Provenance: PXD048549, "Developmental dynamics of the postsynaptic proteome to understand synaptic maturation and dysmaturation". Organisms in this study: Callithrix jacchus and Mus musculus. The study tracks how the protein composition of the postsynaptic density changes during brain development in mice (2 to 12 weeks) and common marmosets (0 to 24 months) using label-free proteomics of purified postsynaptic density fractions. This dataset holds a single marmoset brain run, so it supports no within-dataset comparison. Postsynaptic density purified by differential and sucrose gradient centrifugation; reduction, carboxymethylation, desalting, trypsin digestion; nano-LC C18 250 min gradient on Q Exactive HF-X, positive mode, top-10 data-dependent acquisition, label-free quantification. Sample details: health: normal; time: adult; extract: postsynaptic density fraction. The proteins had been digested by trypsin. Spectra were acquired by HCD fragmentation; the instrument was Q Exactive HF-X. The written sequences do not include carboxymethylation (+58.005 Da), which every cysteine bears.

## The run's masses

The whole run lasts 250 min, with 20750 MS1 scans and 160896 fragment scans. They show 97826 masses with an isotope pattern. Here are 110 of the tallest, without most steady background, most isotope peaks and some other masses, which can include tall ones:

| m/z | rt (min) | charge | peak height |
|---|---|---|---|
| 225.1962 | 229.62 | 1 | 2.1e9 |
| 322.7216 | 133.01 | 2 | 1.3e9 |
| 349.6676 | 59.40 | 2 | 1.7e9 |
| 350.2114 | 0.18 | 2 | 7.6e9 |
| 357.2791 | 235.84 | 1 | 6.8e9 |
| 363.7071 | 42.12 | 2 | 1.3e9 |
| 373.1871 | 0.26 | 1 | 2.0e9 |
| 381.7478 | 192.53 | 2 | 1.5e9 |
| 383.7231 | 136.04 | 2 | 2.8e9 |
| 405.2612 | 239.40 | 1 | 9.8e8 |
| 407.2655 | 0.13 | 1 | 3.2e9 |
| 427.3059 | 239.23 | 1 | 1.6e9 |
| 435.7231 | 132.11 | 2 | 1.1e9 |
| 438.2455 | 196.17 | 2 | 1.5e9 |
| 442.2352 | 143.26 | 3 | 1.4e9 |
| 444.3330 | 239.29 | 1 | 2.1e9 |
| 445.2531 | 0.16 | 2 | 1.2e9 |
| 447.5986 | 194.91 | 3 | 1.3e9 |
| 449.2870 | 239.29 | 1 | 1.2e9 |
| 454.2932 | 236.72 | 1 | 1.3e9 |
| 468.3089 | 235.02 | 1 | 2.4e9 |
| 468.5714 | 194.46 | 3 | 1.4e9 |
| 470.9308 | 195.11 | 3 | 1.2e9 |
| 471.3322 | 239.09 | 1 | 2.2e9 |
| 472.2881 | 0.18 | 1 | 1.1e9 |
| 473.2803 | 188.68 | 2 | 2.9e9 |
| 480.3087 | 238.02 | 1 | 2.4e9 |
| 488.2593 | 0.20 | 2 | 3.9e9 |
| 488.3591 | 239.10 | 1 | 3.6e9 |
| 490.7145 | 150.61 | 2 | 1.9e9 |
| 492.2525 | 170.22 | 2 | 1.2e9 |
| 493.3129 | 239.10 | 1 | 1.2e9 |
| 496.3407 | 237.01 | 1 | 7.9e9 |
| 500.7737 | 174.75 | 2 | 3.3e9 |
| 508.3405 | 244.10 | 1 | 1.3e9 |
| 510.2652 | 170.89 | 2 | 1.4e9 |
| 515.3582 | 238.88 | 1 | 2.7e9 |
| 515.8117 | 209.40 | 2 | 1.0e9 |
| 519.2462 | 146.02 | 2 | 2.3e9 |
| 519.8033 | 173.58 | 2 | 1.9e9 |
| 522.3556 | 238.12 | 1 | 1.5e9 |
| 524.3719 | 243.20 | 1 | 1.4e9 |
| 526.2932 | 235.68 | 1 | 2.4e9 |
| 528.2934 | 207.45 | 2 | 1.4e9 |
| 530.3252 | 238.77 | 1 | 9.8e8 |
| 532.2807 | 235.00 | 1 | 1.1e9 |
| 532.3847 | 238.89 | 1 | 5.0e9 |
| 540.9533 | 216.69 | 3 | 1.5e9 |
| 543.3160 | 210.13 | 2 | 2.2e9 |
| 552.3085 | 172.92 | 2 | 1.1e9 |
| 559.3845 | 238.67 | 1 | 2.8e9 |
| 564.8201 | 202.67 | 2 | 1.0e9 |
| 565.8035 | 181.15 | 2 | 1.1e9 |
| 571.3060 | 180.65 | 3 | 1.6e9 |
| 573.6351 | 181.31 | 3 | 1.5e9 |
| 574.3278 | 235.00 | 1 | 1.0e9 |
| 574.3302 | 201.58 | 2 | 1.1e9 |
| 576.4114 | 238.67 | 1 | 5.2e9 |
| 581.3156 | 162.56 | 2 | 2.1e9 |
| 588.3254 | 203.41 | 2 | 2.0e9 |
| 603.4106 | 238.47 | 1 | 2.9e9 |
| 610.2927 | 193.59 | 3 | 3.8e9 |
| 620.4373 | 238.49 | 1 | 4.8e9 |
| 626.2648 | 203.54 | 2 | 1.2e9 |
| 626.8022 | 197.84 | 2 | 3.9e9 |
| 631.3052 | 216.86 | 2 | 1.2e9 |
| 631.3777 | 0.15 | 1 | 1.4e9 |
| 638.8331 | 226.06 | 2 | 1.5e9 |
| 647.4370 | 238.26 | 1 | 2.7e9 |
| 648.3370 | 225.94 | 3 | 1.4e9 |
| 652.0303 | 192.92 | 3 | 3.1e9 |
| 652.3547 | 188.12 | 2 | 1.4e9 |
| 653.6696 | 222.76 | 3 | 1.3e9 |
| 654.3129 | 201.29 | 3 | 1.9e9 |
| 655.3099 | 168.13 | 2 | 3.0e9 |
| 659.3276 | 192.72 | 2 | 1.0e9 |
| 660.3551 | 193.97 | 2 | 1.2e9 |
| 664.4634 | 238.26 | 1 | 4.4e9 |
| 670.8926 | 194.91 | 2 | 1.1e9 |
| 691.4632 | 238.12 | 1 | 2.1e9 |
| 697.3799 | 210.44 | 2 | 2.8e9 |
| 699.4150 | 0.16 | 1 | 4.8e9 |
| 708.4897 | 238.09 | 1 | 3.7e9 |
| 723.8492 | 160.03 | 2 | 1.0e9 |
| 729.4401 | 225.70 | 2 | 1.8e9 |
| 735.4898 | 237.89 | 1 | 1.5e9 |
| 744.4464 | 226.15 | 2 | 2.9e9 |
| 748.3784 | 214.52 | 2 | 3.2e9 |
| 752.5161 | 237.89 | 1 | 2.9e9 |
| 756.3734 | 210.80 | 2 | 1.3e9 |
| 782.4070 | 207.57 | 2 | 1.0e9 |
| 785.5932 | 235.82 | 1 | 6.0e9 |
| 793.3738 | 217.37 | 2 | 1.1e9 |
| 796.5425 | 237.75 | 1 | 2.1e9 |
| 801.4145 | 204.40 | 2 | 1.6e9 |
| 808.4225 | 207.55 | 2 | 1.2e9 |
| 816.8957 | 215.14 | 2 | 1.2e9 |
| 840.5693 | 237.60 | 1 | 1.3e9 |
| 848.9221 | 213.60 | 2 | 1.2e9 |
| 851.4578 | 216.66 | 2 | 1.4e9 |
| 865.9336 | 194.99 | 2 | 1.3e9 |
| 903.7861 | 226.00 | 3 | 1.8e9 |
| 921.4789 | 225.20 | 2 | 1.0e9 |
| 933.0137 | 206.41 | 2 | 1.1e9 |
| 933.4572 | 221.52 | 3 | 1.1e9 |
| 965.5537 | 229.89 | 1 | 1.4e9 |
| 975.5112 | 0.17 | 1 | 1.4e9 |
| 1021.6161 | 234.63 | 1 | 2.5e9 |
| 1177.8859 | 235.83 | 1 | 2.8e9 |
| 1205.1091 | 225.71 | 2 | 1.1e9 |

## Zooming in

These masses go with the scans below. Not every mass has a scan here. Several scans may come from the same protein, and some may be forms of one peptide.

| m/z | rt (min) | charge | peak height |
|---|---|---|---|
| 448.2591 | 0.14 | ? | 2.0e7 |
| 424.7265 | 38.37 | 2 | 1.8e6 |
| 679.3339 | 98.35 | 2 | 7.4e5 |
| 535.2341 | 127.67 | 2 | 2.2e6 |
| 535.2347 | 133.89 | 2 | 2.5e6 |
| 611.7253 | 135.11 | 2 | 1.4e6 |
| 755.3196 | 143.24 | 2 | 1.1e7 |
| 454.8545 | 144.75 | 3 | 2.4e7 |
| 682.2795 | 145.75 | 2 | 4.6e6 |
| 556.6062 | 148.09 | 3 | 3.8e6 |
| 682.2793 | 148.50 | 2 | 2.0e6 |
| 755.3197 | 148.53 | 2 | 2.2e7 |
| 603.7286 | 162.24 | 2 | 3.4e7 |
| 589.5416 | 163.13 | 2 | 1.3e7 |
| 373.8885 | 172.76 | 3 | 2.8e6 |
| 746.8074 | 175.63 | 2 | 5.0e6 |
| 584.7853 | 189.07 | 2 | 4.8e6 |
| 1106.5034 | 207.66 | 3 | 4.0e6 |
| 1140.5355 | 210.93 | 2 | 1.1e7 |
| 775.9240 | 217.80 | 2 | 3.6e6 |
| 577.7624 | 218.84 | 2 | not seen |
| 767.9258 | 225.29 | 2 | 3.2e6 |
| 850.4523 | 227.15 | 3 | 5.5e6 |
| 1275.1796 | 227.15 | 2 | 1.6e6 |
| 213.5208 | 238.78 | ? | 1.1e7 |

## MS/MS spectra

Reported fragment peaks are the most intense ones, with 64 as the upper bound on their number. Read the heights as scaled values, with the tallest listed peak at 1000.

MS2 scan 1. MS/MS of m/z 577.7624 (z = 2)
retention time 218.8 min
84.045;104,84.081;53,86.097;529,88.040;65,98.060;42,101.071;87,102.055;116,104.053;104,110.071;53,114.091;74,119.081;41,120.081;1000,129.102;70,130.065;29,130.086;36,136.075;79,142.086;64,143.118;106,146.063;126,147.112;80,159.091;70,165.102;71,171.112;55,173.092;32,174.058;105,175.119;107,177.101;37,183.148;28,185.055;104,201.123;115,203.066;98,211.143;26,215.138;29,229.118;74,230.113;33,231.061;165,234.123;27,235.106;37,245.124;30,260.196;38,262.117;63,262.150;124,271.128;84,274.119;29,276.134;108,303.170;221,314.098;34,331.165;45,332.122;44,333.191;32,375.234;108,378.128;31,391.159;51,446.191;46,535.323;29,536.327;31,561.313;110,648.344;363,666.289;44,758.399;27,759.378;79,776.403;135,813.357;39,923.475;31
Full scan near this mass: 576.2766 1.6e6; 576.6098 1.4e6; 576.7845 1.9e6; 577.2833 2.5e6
Likeliest peptide: (ac)-VEAFCATWK
Estimated probability: 99%
Matched peaks:
84.045 imm. E-H2O
84.081 imm. K-NH3
102.055 imm. E
114.091 a1+
120.081 imm. F
129.102 y1-H2O+
130.086 y1-NH3+
142.086 b1+
147.112 y1+
159.091 imm. W
271.128 b2+
333.191 y2+
666.289 y5+
813.357 y6+

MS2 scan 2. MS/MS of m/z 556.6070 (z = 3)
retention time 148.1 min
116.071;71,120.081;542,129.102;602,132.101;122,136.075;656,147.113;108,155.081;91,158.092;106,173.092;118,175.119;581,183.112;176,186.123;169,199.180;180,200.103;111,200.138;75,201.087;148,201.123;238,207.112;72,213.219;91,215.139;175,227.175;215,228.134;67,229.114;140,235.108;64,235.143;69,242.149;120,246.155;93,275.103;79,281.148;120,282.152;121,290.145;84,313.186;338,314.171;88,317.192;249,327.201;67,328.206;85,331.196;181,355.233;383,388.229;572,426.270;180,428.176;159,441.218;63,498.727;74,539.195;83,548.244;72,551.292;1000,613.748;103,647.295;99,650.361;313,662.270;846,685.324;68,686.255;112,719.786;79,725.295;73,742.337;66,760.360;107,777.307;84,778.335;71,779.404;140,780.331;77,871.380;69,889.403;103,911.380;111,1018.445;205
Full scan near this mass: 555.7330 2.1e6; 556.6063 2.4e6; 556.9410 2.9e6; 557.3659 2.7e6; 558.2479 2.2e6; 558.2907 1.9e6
Likeliest peptide: FGKPGASDEEVYAAAR
Estimated probability: 99%
Matched peaks:
120.081 imm. F
136.075 imm. Y
155.081 internal-PG
158.092 y1-NH3+
175.119 y1+
186.123 internal-GK
207.112 b4-NH3++
235.108 internal-YA
246.155 y2+
317.192 y3+
388.229 y4+
428.176 internal-PGASD
551.292 y5+
650.361 y6+
760.360 b8+
779.404 y7+
889.403 b9+
1018.445 b10+

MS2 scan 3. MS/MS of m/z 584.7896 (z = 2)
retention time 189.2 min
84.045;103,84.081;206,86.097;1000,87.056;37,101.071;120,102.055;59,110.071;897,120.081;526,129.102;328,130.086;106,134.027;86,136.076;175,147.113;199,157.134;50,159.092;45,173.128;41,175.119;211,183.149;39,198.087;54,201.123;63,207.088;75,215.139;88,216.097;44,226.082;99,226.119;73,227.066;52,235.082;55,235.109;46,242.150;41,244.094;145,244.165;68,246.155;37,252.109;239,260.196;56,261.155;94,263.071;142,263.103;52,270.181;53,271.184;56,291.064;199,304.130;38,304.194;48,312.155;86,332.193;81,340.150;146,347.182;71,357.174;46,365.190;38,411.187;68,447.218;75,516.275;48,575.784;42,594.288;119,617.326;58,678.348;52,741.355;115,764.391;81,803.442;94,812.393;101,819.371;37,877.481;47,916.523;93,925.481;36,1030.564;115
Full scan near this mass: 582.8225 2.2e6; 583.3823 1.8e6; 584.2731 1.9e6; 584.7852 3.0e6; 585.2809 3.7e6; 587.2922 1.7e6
Likeliest peptide: QDIAFFDANK
Estimated probability: 90%
Matched peaks:
84.045 imm. Q-NH3
84.081 imm. K-NH3
86.097 imm. L/I
87.056 imm. N
101.071 a1+
120.081 imm. F
129.102 y1-H2O+
130.086 y1-NH3+
147.113 y1+
216.097 a2+
226.082 b2-H2O+
227.066 b2-NH3+
235.109 internal-FD-CO
244.094 b2+
261.155 y2+
263.103 internal-FD
332.193 y3+
340.150 b3-NH3+
357.174 b3+
411.187 b4-NH3+
447.218 y4+
575.784 p-H2O++
594.288 y5+
741.355 y6+
812.393 y7+
819.371 b7-H2O+
925.481 y8+
Further peaks fit a co-eluting peptide: HNITLLWDR [z=2] - y1+ 175.119, b2+ 252.109, b3+ 365.190, y6+ 803.442, y7+ 916.523, y8+ 1030.564

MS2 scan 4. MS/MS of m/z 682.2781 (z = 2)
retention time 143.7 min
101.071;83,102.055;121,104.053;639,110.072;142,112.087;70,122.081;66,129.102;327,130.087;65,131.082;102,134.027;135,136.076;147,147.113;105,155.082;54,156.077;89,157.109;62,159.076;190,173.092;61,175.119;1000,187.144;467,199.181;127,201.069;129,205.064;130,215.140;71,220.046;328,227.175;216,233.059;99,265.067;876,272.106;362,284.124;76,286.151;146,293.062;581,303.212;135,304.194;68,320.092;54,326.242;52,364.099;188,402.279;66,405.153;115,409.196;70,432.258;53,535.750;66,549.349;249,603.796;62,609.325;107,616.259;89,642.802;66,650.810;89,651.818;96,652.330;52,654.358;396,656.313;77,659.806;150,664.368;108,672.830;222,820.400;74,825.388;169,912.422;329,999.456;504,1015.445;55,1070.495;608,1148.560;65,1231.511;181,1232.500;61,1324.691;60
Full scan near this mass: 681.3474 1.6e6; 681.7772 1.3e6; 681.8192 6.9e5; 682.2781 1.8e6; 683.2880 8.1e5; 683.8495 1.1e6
Likeliest peptide: MCASSCDFVKR at M+1
Estimated probability: 99%
Matched peaks:
104.053 imm. M
112.087 imm. R-NH3
131.082 internal-AS-CO
157.109 y1-H2O+
159.076 internal-AS
175.119 y1+
205.064 internal-CA-CO
233.059 internal-CA
265.067 a2+
293.062 b2+
303.212 y2+
320.092 internal-CAS
364.099 b3+
402.279 y3+
535.750 y9++
549.349 y4+
616.259 y10++
664.368 y5+
825.388 y6+
912.422 y7+
999.456 y8+
1070.495 y9+
1231.511 y10+

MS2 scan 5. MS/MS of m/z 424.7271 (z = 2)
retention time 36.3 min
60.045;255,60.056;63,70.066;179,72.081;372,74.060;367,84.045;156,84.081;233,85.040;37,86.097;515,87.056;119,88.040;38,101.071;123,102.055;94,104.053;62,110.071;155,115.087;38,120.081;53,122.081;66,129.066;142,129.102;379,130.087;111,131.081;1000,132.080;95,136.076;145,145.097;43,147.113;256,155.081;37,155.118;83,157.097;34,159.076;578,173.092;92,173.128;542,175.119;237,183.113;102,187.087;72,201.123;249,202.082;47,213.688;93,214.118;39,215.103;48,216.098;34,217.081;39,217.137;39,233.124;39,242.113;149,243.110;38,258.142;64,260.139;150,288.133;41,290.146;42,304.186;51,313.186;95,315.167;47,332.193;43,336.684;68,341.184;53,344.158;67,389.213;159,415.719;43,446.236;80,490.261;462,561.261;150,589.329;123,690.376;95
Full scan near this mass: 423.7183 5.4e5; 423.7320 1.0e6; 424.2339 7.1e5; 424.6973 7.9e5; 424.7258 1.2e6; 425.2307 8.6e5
Likeliest peptide: GTTLSGGQK
Estimated probability: 99%
Matched peaks:
60.045 imm. S
74.060 imm. T
84.045 imm. Q-NH3
84.081 imm. K-NH3
86.097 imm. L/I
101.071 imm. Q
129.102 y1-H2O+
130.087 y1-NH3+
131.081 a2+
147.113 y1+
159.076 b2+
202.082 internal-SGG
242.113 b3-H2O+
243.110 internal-GGQ
258.142 y2-NH3+
315.167 y3-NH3+
332.193 y3+
336.684 y7-H2O++
389.213 y4+
415.719 p-H2O++
589.329 y6+
690.376 y7+

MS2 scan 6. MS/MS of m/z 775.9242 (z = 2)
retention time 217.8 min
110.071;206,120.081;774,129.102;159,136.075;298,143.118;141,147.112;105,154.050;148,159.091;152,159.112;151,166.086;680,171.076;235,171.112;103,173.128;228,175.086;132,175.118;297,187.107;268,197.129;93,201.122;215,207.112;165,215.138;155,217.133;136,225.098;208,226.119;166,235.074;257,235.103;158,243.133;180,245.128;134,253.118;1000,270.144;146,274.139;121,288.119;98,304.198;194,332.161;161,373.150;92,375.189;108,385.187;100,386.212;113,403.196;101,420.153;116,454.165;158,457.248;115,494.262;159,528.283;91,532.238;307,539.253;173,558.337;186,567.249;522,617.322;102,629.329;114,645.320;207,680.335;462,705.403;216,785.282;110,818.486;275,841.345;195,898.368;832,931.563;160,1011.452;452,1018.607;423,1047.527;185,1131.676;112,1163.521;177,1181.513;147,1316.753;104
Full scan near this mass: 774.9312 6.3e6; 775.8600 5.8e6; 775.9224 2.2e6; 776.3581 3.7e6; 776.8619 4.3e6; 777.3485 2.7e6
Likeliest peptide: SM(ox)ANLSILFGQVVR
Estimated probability: 99%
Matched peaks:
120.081 imm. F
171.076 b2-CH4SO+
175.118 y1+
235.074 b2+
420.153 b4+
558.337 y5+
705.403 y6+
818.486 y7+
931.563 y8+
1018.607 y9+
1131.676 y10+
1316.753 y12+

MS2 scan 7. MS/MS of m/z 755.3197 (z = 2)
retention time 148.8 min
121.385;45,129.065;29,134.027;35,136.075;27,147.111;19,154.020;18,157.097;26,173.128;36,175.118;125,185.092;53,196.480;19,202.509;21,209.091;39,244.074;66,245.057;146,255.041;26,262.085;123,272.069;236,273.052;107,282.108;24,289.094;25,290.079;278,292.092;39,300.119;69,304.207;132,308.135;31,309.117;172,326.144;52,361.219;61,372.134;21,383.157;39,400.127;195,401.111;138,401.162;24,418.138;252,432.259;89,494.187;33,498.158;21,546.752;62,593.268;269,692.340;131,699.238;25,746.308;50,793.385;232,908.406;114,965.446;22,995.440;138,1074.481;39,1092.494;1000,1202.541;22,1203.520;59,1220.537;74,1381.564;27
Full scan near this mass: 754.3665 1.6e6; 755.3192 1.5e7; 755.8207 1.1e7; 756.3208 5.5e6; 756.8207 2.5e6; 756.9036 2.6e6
Likeliest peptide: QCQPSDTVCASVR
Estimated probability: 99%
Matched peaks:
157.097 internal-PS-CO
175.118 y1+
185.092 internal-PS
262.085 a2+
272.069 b2-H2O+
273.052 b2-NH3+
282.108 internal-PSD-H2O
290.079 b2+
300.119 internal-PSD
361.219 y3+
400.127 b3-H2O+
401.111 b3-NH3+
401.162 internal-PSDT
418.138 b3+
432.259 y4+
498.158 b4-NH3+
546.752 y10++
593.268 y5+
692.340 y6+
699.238 b6-H2O+
746.308 p-H2O++
793.385 y7+
908.406 y8+
995.440 y9+
1074.481 y10-H2O+
1092.494 y10+
1202.541 y11-H2O+
1203.520 y11-NH3+
1381.564 y12+

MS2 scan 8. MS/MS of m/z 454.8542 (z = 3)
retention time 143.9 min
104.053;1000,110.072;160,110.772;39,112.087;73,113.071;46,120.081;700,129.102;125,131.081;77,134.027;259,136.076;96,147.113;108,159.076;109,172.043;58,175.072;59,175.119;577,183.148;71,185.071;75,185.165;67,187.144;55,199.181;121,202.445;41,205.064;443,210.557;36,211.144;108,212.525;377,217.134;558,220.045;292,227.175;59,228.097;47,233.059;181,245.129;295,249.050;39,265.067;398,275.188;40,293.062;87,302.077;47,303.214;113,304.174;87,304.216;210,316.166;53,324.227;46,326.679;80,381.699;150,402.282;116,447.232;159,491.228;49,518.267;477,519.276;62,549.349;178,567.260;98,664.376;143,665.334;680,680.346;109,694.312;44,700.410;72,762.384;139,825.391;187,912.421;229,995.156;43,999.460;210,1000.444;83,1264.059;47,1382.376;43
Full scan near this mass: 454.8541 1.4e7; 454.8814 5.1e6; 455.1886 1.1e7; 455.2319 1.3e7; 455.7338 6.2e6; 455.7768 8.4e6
Likeliest peptide: MCASSCDFVKR
Estimated probability: 99%
Matched peaks:
104.053 imm. M
112.087 imm. R-NH3
120.081 imm. F
175.119 y1+
265.067 a2+
293.062 b2+
303.214 y2+
402.282 y3+
491.228 y8-H2O++
549.349 y4+
664.376 y5+
825.391 y6+
912.421 y7+
999.460 y8+

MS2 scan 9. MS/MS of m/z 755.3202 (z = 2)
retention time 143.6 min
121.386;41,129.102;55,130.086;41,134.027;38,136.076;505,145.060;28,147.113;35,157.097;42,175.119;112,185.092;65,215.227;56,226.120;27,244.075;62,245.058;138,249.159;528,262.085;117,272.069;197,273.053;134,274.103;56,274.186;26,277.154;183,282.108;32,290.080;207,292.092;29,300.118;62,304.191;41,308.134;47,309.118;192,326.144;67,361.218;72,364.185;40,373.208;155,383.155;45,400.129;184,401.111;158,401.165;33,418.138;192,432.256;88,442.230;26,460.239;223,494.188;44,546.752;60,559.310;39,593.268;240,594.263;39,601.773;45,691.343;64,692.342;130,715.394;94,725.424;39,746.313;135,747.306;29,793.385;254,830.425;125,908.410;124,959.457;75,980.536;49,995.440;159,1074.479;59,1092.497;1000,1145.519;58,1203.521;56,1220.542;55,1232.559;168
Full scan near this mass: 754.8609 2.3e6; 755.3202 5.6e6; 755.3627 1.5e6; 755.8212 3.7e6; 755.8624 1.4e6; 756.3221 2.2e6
The same precursor as scan 7, but 5 min earlier. The peaks in common include scan 7's y4+, y5+, y6+, y7+, y8+, y9+, y10+ and y10++.
Likeliest peptide: QCQPSDTVCASVR
Estimated probability: 99%
Matched peaks:
157.097 internal-PS-CO
175.119 y1+
185.092 internal-PS
226.120 internal-QP
262.085 a2+
272.069 b2-H2O+
273.053 b2-NH3+
274.186 y2+
282.108 internal-PSD-H2O
290.080 b2+
300.118 internal-PSD
361.218 y3+
400.129 b3-H2O+
401.111 b3-NH3+
401.165 internal-PSDT
418.138 b3+
432.256 y4+
546.752 y10++
593.268 y5+
601.773 y11-H2O++
692.342 y6+
746.313 p-H2O++
793.385 y7+
908.410 y8+
995.440 y9+
1074.479 y10-H2O+
1092.497 y10+
1203.521 y11-NH3+
1220.542 y11+

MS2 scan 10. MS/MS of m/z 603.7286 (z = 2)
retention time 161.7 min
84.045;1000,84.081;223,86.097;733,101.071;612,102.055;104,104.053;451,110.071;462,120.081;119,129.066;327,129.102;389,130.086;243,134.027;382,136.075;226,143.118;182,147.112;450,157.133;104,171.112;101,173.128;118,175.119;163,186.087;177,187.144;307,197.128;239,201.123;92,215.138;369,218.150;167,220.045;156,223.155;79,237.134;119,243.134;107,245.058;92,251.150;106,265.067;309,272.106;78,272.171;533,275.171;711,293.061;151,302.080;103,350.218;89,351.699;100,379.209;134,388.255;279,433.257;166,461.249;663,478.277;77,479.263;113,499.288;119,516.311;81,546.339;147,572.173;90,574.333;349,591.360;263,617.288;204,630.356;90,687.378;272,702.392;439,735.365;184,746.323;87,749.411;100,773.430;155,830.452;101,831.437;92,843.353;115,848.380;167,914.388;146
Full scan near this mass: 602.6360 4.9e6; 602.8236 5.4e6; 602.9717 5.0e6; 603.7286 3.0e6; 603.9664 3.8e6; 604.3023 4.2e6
Compared with scan 8, the neutral mass is about 156.10 Da lighter. The peaks in common include scan 8's b2+. Moved by the same mass: that scan's y2+ to 147.112 (y1+ here), y8+ to 843.353 (y7+ here).
Likeliest peptide: MCASSCDFVK
Estimated probability: 90%
Matched peaks:
84.081 imm. K-NH3
104.053 imm. M
120.081 imm. F
129.102 y1-H2O+
130.086 y1-NH3+
147.112 y1+
265.067 a2+
293.061 b2+
843.353 y7+
914.388 y8+

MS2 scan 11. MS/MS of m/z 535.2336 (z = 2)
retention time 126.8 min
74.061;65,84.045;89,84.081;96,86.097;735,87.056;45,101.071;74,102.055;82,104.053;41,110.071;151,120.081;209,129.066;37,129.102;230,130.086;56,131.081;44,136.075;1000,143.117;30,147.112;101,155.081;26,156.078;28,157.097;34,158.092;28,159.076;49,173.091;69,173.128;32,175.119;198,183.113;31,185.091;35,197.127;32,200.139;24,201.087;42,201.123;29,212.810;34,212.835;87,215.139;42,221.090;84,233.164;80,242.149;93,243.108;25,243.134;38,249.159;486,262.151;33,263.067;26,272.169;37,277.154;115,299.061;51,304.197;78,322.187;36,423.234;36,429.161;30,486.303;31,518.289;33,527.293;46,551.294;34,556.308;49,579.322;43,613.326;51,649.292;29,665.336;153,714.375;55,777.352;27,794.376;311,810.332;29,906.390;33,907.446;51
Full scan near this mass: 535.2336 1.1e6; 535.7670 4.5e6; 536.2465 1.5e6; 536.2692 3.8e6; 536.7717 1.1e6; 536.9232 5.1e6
Likeliest peptide: YGAELEACR
Estimated probability: 90%
Matched peaks:
84.045 imm. E-H2O
86.097 imm. L/I
102.055 imm. E
136.075 imm. Y
158.092 y1-NH3+
175.119 y1+
221.090 b2+
649.292 y5+
906.390 y8+
Further peaks fit a co-eluting peptide: YLENQTFR [z=2] - b2+ 277.154, y2+ 322.187, y3+ 423.234, y4+ 551.294, y5+ 665.336, y6+ 794.376

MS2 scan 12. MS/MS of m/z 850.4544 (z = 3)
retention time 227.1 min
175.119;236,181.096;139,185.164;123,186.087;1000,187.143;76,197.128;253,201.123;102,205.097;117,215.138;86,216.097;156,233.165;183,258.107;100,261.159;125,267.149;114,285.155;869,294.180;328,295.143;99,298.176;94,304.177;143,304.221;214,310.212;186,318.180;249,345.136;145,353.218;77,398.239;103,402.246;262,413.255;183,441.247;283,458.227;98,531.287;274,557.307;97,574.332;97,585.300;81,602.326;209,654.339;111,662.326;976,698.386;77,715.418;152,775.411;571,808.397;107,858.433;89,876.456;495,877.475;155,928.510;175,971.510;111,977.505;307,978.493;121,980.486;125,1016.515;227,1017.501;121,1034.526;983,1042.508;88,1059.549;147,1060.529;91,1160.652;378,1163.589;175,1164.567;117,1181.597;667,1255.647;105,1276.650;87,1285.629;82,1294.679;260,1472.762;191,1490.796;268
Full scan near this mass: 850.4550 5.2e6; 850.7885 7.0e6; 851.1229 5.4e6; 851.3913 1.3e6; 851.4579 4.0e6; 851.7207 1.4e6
Likeliest peptide: GQVIGFISQEPVLFGTTIMENIR
Estimated probability: 99%
Matched peaks:
175.119 y1+
186.087 b2+
187.143 internal-TI-CO
197.128 internal-PV
201.123 internal-IS
205.097 internal-GF
215.138 internal-TI
216.097 internal-SQ
233.165 internal-FI-CO
258.107 internal-QE
261.159 internal-FI
285.155 b3+
310.212 internal-PVL
318.180 internal-IGF
398.239 b4+
402.246 y3+
458.227 internal-ISQE
531.287 y4+
574.332 a6+
585.300 b6-NH3+
602.326 b6+
662.326 y5+
698.386 b7-NH3+
715.418 b7+
775.411 y6+
876.456 y7+
977.505 y8+
1016.515 y9-H2O+
1017.501 y9-NH3+
1034.526 y9+
1042.508 b10-NH3+
1059.549 b10+
1163.589 y10-H2O+
1164.567 y10-NH3+
1181.597 y10+
1294.679 y11+
1490.796 y13+

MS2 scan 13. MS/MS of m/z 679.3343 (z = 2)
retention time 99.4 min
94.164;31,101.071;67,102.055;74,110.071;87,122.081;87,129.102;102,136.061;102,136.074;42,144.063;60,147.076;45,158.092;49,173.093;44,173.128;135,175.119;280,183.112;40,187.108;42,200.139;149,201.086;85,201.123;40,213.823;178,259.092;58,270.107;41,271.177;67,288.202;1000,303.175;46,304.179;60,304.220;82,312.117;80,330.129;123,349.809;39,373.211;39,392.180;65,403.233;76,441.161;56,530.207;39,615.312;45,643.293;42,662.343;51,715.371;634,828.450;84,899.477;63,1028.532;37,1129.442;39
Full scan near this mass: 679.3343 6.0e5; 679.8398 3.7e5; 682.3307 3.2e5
Likeliest peptide: EAEEALPASSTPR
Estimated probability: 99%
Matched peaks:
102.055 a1+
158.092 y1-NH3+
173.093 a2+
175.119 y1+
201.086 b2+
312.117 b3-H2O+
330.129 b3+
441.161 b4-H2O+
530.207 b5+
643.293 b6+
715.371 y7+
828.450 y8+
1028.532 y10+

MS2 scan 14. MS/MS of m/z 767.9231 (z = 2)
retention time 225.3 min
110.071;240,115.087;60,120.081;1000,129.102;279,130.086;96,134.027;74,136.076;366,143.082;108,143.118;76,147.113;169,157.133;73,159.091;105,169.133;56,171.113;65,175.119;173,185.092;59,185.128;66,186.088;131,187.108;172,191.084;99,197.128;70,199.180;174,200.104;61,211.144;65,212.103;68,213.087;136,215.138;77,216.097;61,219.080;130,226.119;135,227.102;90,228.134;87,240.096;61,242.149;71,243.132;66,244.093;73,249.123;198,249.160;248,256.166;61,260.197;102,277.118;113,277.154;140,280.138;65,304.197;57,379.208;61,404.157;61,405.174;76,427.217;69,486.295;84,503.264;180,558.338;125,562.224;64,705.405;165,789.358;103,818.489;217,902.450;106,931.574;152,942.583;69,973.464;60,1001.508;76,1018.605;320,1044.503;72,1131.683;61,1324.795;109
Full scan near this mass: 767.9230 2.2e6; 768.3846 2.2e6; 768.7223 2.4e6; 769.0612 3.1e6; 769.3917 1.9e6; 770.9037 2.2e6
Against scan 6, the neutral mass is about 16.00 Da lighter. The peaks in common include that scan's y1+, y5+, y6+, y7+, y8+, y9+ and y10+. Moved by the same mass: scan 6's b4+ to 404.157.
Likeliest peptide: SMANLSILFGQVVR
Estimated probability: 99%
Matched peaks:
120.081 imm. F
175.119 y1+
191.084 a2+
219.080 b2+
404.157 b4+
558.338 y5+
705.405 y6+
818.489 y7+
931.574 y8+
1018.605 y9+
1131.683 y10+

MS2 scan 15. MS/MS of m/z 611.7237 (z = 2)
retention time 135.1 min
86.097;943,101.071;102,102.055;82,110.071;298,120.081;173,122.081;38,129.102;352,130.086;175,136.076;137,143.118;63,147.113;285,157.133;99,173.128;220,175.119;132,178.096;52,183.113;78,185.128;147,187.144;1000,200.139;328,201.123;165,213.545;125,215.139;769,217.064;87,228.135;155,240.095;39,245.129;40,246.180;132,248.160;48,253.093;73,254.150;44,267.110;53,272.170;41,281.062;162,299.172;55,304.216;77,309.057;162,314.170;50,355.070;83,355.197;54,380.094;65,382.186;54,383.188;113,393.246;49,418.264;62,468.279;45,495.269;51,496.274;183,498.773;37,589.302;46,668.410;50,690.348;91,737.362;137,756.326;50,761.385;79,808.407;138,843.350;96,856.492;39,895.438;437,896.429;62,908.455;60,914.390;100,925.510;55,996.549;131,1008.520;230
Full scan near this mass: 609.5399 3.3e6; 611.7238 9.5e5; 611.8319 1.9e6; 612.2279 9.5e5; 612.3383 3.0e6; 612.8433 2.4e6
Relative to scan 10, the neutral mass is about 15.99 Da heavier. Recurring here: that scan's y1+, y7+ and y8+. Moved by the same mass: that scan's b2+ to 309.057.
Likeliest peptide: M(ox)CASSCDFVK
Estimated probability: 99%
Matched peaks:
120.081 imm. F
129.102 y1-H2O+
130.086 y1-NH3+
147.113 y1+
246.180 y2+
281.062 a2+
309.057 b2+
380.094 b3+
393.246 y3+
756.326 y6+
843.350 y7+
914.390 y8+

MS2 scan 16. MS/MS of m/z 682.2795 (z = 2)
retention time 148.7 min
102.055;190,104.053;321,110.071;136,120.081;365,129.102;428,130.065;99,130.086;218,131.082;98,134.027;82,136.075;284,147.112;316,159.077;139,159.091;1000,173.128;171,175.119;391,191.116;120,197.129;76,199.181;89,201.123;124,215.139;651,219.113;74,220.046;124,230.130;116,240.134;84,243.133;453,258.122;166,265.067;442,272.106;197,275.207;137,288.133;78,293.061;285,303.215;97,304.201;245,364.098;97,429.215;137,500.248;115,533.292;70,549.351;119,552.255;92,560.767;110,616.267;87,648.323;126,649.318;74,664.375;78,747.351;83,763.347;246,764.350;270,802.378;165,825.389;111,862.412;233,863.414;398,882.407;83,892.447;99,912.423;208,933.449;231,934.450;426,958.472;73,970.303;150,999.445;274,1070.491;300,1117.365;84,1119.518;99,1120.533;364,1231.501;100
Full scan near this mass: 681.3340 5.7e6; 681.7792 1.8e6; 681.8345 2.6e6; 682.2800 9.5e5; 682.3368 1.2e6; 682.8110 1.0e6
Likeliest peptide: MCASSCDFVKR at M+1
Estimated probability: 99%
Matched peaks:
104.053 imm. M
120.081 imm. F
175.119 y1+
265.067 a2+
293.061 b2+
303.215 y2+
364.098 b3+
549.351 y4+
664.375 y5+
825.389 y6+
912.423 y7+
999.445 y8+
1070.491 y9+
1231.501 y10+

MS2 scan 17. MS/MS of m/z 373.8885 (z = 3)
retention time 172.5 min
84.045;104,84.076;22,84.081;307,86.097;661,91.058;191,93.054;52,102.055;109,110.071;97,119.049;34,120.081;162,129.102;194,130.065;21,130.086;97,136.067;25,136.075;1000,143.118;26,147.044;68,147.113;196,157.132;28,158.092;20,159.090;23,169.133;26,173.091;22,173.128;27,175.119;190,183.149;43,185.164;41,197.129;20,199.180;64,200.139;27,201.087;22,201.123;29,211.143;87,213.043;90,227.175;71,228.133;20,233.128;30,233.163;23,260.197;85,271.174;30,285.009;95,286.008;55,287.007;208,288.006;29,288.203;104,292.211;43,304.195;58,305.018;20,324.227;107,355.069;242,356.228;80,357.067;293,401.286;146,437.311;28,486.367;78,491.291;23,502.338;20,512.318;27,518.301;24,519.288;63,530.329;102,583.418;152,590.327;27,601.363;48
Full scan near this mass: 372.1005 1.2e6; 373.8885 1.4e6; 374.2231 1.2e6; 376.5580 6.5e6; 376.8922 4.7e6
Likeliest peptide: KGGLYAELIR
Estimated probability: 99%
Matched peaks:
84.045 imm. E-H2O
84.081 imm. K-NH3
86.097 imm. L/I
102.055 imm. E
136.075 imm. Y
158.092 y1-NH3+
175.119 y1+
228.133 internal-GGL
271.174 y2-NH3+
288.203 y2+
356.228 b4+
401.286 y3+
512.318 y4-H2O+
519.288 b5+
530.329 y4+
590.327 b6+
601.363 y5+

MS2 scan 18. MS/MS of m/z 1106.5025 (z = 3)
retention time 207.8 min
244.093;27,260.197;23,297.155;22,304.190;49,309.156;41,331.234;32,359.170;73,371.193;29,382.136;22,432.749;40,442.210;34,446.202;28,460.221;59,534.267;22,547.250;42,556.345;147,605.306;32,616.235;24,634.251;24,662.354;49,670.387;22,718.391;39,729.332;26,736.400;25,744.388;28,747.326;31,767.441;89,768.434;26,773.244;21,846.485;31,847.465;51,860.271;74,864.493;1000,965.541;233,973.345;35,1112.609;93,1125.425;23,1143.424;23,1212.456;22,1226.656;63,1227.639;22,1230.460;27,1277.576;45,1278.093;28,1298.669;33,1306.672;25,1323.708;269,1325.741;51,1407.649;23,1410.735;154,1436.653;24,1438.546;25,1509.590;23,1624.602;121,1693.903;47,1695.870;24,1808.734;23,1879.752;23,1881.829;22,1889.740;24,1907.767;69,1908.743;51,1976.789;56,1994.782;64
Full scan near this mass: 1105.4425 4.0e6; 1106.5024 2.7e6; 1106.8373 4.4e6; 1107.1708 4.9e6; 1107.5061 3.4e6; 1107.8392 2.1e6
Likeliest peptide: GEGSSSFLSETCHEDPSVSPNFTPPNPQALK
Estimated probability: 90%
Matched peaks:
244.093 b3+
260.197 y2+
297.155 internal-PQA
309.156 internal-PPN
331.234 y3+
359.170 internal-PNF
371.193 internal-PSVS
382.136 internal-HED
432.749 y8++
446.202 internal-SPNF
460.221 internal-PNFT
534.267 internal-PPNPQ
556.345 y5+
605.306 internal-PPNPQA
634.251 b7-H2O+
662.354 y12++
670.387 y6+
747.326 b8-H2O+
767.441 y7+
864.493 y8+
965.541 y9+
1112.609 y10+
1226.656 y11+
1306.672 y12-NH3+
1323.708 y12+
1410.735 y13+
1509.590 b14+
1624.602 b15+
1693.903 y16+
1879.752 a18+
1889.740 b18-H2O+
1907.767 b18+
1976.789 b19-H2O+
1994.782 b19+

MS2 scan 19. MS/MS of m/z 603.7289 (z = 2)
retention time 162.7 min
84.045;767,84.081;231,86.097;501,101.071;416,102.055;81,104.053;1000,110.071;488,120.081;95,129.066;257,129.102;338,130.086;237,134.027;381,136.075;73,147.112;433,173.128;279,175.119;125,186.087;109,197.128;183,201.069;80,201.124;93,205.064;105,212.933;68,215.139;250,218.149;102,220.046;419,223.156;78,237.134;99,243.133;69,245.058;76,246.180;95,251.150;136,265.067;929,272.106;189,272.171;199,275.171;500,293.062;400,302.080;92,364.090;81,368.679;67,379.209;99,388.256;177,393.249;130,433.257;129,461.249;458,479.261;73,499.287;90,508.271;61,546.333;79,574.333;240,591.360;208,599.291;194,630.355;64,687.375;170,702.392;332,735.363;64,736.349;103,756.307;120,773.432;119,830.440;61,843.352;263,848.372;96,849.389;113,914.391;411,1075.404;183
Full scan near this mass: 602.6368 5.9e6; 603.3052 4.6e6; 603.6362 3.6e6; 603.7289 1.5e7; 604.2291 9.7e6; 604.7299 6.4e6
The same precursor as scan 10. The peaks in common include that scan's b2+, y1+, y7+ and y8+.
Likeliest peptide: MCASSCDFVK
Estimated probability: 99%
Matched peaks:
84.081 imm. K-NH3
104.053 imm. M
120.081 imm. F
129.102 y1-H2O+
130.086 y1-NH3+
147.112 y1+
246.180 y2+
265.067 a2+
293.062 b2+
393.249 y3+
508.271 y4+
843.352 y7+
914.391 y8+
1075.404 y9+

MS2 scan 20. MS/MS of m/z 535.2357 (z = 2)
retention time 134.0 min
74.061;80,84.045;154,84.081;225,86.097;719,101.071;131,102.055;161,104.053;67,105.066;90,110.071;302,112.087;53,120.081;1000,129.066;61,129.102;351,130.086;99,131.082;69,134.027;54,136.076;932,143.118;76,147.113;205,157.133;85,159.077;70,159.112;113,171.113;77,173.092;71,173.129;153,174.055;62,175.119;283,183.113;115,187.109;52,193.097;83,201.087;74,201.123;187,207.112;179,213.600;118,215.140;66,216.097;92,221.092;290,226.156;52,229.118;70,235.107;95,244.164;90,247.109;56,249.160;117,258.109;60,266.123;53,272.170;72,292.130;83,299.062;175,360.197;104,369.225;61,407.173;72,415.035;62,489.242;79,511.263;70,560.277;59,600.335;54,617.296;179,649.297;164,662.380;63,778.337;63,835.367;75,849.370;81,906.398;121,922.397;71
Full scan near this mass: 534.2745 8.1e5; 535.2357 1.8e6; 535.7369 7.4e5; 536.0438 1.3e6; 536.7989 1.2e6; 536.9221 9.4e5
The same precursor as scan 11, but 7 min later. Recurring here: that scan's b2+, y1+, y5+ and y8+.
Likeliest peptide: YGAELEACR
Estimated probability: 99%
Matched peaks:
84.045 imm. E-H2O
86.097 imm. L/I
102.055 imm. E
112.087 imm. R-NH3
136.076 imm. Y
175.119 y1+
193.097 a2+
221.092 b2+
258.109 internal-GAE
292.130 b3+
407.173 y3+
649.297 y5+
778.337 y6+
849.370 y7+
906.398 y8+

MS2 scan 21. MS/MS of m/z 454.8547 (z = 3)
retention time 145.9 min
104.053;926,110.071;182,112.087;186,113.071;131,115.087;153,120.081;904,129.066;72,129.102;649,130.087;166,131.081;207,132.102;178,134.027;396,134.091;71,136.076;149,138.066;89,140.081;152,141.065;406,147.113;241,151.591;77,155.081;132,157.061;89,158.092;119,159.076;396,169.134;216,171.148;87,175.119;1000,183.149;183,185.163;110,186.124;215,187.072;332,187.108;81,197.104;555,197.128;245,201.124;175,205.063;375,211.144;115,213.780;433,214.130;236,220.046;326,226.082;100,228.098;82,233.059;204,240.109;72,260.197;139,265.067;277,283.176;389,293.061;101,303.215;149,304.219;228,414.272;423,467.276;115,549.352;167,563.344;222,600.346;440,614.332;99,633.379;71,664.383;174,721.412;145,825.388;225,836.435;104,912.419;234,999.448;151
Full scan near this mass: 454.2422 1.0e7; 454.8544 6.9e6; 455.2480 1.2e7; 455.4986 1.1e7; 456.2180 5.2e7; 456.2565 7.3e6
Same precursor as scan 8, but 2 min later. Shared peaks include that scan's b2+, y1+, y2+, y4+, y5+, y6+, y7+ and y8+.
Likeliest peptide: MCASSCDFVKR
Estimated probability: 99%
Matched peaks:
104.053 imm. M
112.087 imm. R-NH3
120.081 imm. F
158.092 y1-NH3+
175.119 y1+
265.067 a2+
293.061 b2+
303.215 y2+
549.352 y4+
664.383 y5+
825.388 y6+
912.419 y7+
999.448 y8+

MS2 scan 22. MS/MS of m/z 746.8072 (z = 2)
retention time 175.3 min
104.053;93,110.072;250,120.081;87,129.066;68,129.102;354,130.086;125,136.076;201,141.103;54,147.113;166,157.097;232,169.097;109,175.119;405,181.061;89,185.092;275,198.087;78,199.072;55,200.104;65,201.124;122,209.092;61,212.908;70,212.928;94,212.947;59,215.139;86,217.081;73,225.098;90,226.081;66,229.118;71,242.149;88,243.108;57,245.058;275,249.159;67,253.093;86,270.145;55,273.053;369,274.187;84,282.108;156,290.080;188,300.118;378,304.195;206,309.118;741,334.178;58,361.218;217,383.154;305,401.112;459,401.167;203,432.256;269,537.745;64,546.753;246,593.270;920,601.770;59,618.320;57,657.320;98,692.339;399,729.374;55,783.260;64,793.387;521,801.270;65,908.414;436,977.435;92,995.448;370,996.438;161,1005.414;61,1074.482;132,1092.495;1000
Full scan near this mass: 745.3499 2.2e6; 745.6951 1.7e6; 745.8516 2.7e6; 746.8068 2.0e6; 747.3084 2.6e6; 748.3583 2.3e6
Relative to scan 7, the neutral mass is about 17.03 Da lighter. Shared peaks include that scan's y4+, y5+, y6+, y7+, y8+, y9+, y10+ and y10++. Shifted by that mass: scan 7's b2+ to 273.053, b3+ to 401.112.
Likeliest peptide: (pyro)-QCQPSDTVCASVR
Estimated probability: 99%
Matched peaks:
157.097 internal-PS-CO
175.119 y1+
185.092 internal-PS
199.072 internal-DT-H2O
201.124 internal-TV
217.081 internal-DT
245.058 a2+
273.053 b2+
274.187 y2+
282.108 internal-PSD-H2O
290.080 internal-CQ
300.118 internal-PSD
361.218 y3+
401.112 b3+
401.167 internal-PSDT
432.256 y4+
537.745 y10-H2O++
546.753 y10++
593.270 y5+
692.339 y6+
783.260 b7-H2O+
793.387 y7+
801.270 b7+
908.414 y8+
977.435 y9-H2O+
995.448 y9+
1074.482 y10-H2O+
1092.495 y10+

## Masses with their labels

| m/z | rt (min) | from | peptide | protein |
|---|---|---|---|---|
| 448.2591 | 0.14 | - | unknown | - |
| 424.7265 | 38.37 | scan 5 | GTTLSGGQK | ABCB8 |
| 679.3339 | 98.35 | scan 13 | EAEEALPASSTPR | ABCB8 |
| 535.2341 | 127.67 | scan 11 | YGAELEACR | ABCB8 |
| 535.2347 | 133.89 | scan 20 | YGAELEACR | ABCB8 |
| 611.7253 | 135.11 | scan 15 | M(ox)CASSCDFVK | Lymphocyte antigen 6H (F7DAF1) |
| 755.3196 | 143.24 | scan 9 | QCQPSDTVCASVR | Lymphocyte antigen 6H (F7DAF1) |
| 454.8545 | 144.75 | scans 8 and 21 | MCASSCDFVKR | Lymphocyte antigen 6H (F7DAF1) |
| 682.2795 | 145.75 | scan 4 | MCASSCDFVKR at M+1 | Lymphocyte antigen 6H (F7DAF1) |
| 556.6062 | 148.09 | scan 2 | FGKPGASDEEVYAAAR | ABCB8 |
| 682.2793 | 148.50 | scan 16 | MCASSCDFVKR at M+1 | Lymphocyte antigen 6H (F7DAF1) |
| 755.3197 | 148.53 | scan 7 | QCQPSDTVCASVR | Lymphocyte antigen 6H (F7DAF1) |
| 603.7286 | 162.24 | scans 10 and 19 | MCASSCDFVK | Lymphocyte antigen 6H (F7DAF1) |
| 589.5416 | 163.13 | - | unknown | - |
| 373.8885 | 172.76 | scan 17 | KGGLYAELIR | ABCB8 |
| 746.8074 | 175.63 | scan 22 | (pyro)-QCQPSDTVCASVR | Lymphocyte antigen 6H (F7DAF1) |
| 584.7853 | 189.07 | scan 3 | QDIAFFDANK | ABCB8 |
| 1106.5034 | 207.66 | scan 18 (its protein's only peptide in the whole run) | GEGSSSFLSETCHEDPSVSPNFTPPNPQALK | PLCB1 (rests on one peptide) |
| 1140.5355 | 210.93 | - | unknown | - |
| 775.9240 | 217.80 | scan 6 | SM(ox)ANLSILFGQVVR | ABCB8 |
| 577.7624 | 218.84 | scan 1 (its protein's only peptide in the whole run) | (ac)-VEAFCATWK | FABP7 (rests on one peptide) |
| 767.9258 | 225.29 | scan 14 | SMANLSILFGQVVR | ABCB8 |
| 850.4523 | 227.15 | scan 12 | GQVIGFISQEPVLFGTTIMENIR | ABCB8 |
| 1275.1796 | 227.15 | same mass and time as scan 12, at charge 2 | GQVIGFISQEPVLFGTTIMENIR | ABCB8 |
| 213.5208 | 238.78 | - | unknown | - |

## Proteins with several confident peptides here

- Scans 2, 3, 5, 6, 11, 12, 13, 14, 17 and 20: 8 peptides of Mitochondrial potassium channel ATP-binding subunit (ABCB8, U3F3I1). These scans cover residues 97-109, 221-230, 340-348, 407-420, 531-569, 592-600 and 682-691 of its 718 residues.
- Scans 4, 7, 8, 9, 10, 15, 16, 19, 21 and 22: 3 peptides of Lymphocyte antigen 6H (F7DAF1). These scans cover residues 230-242 and 258-268 of its 326 residues.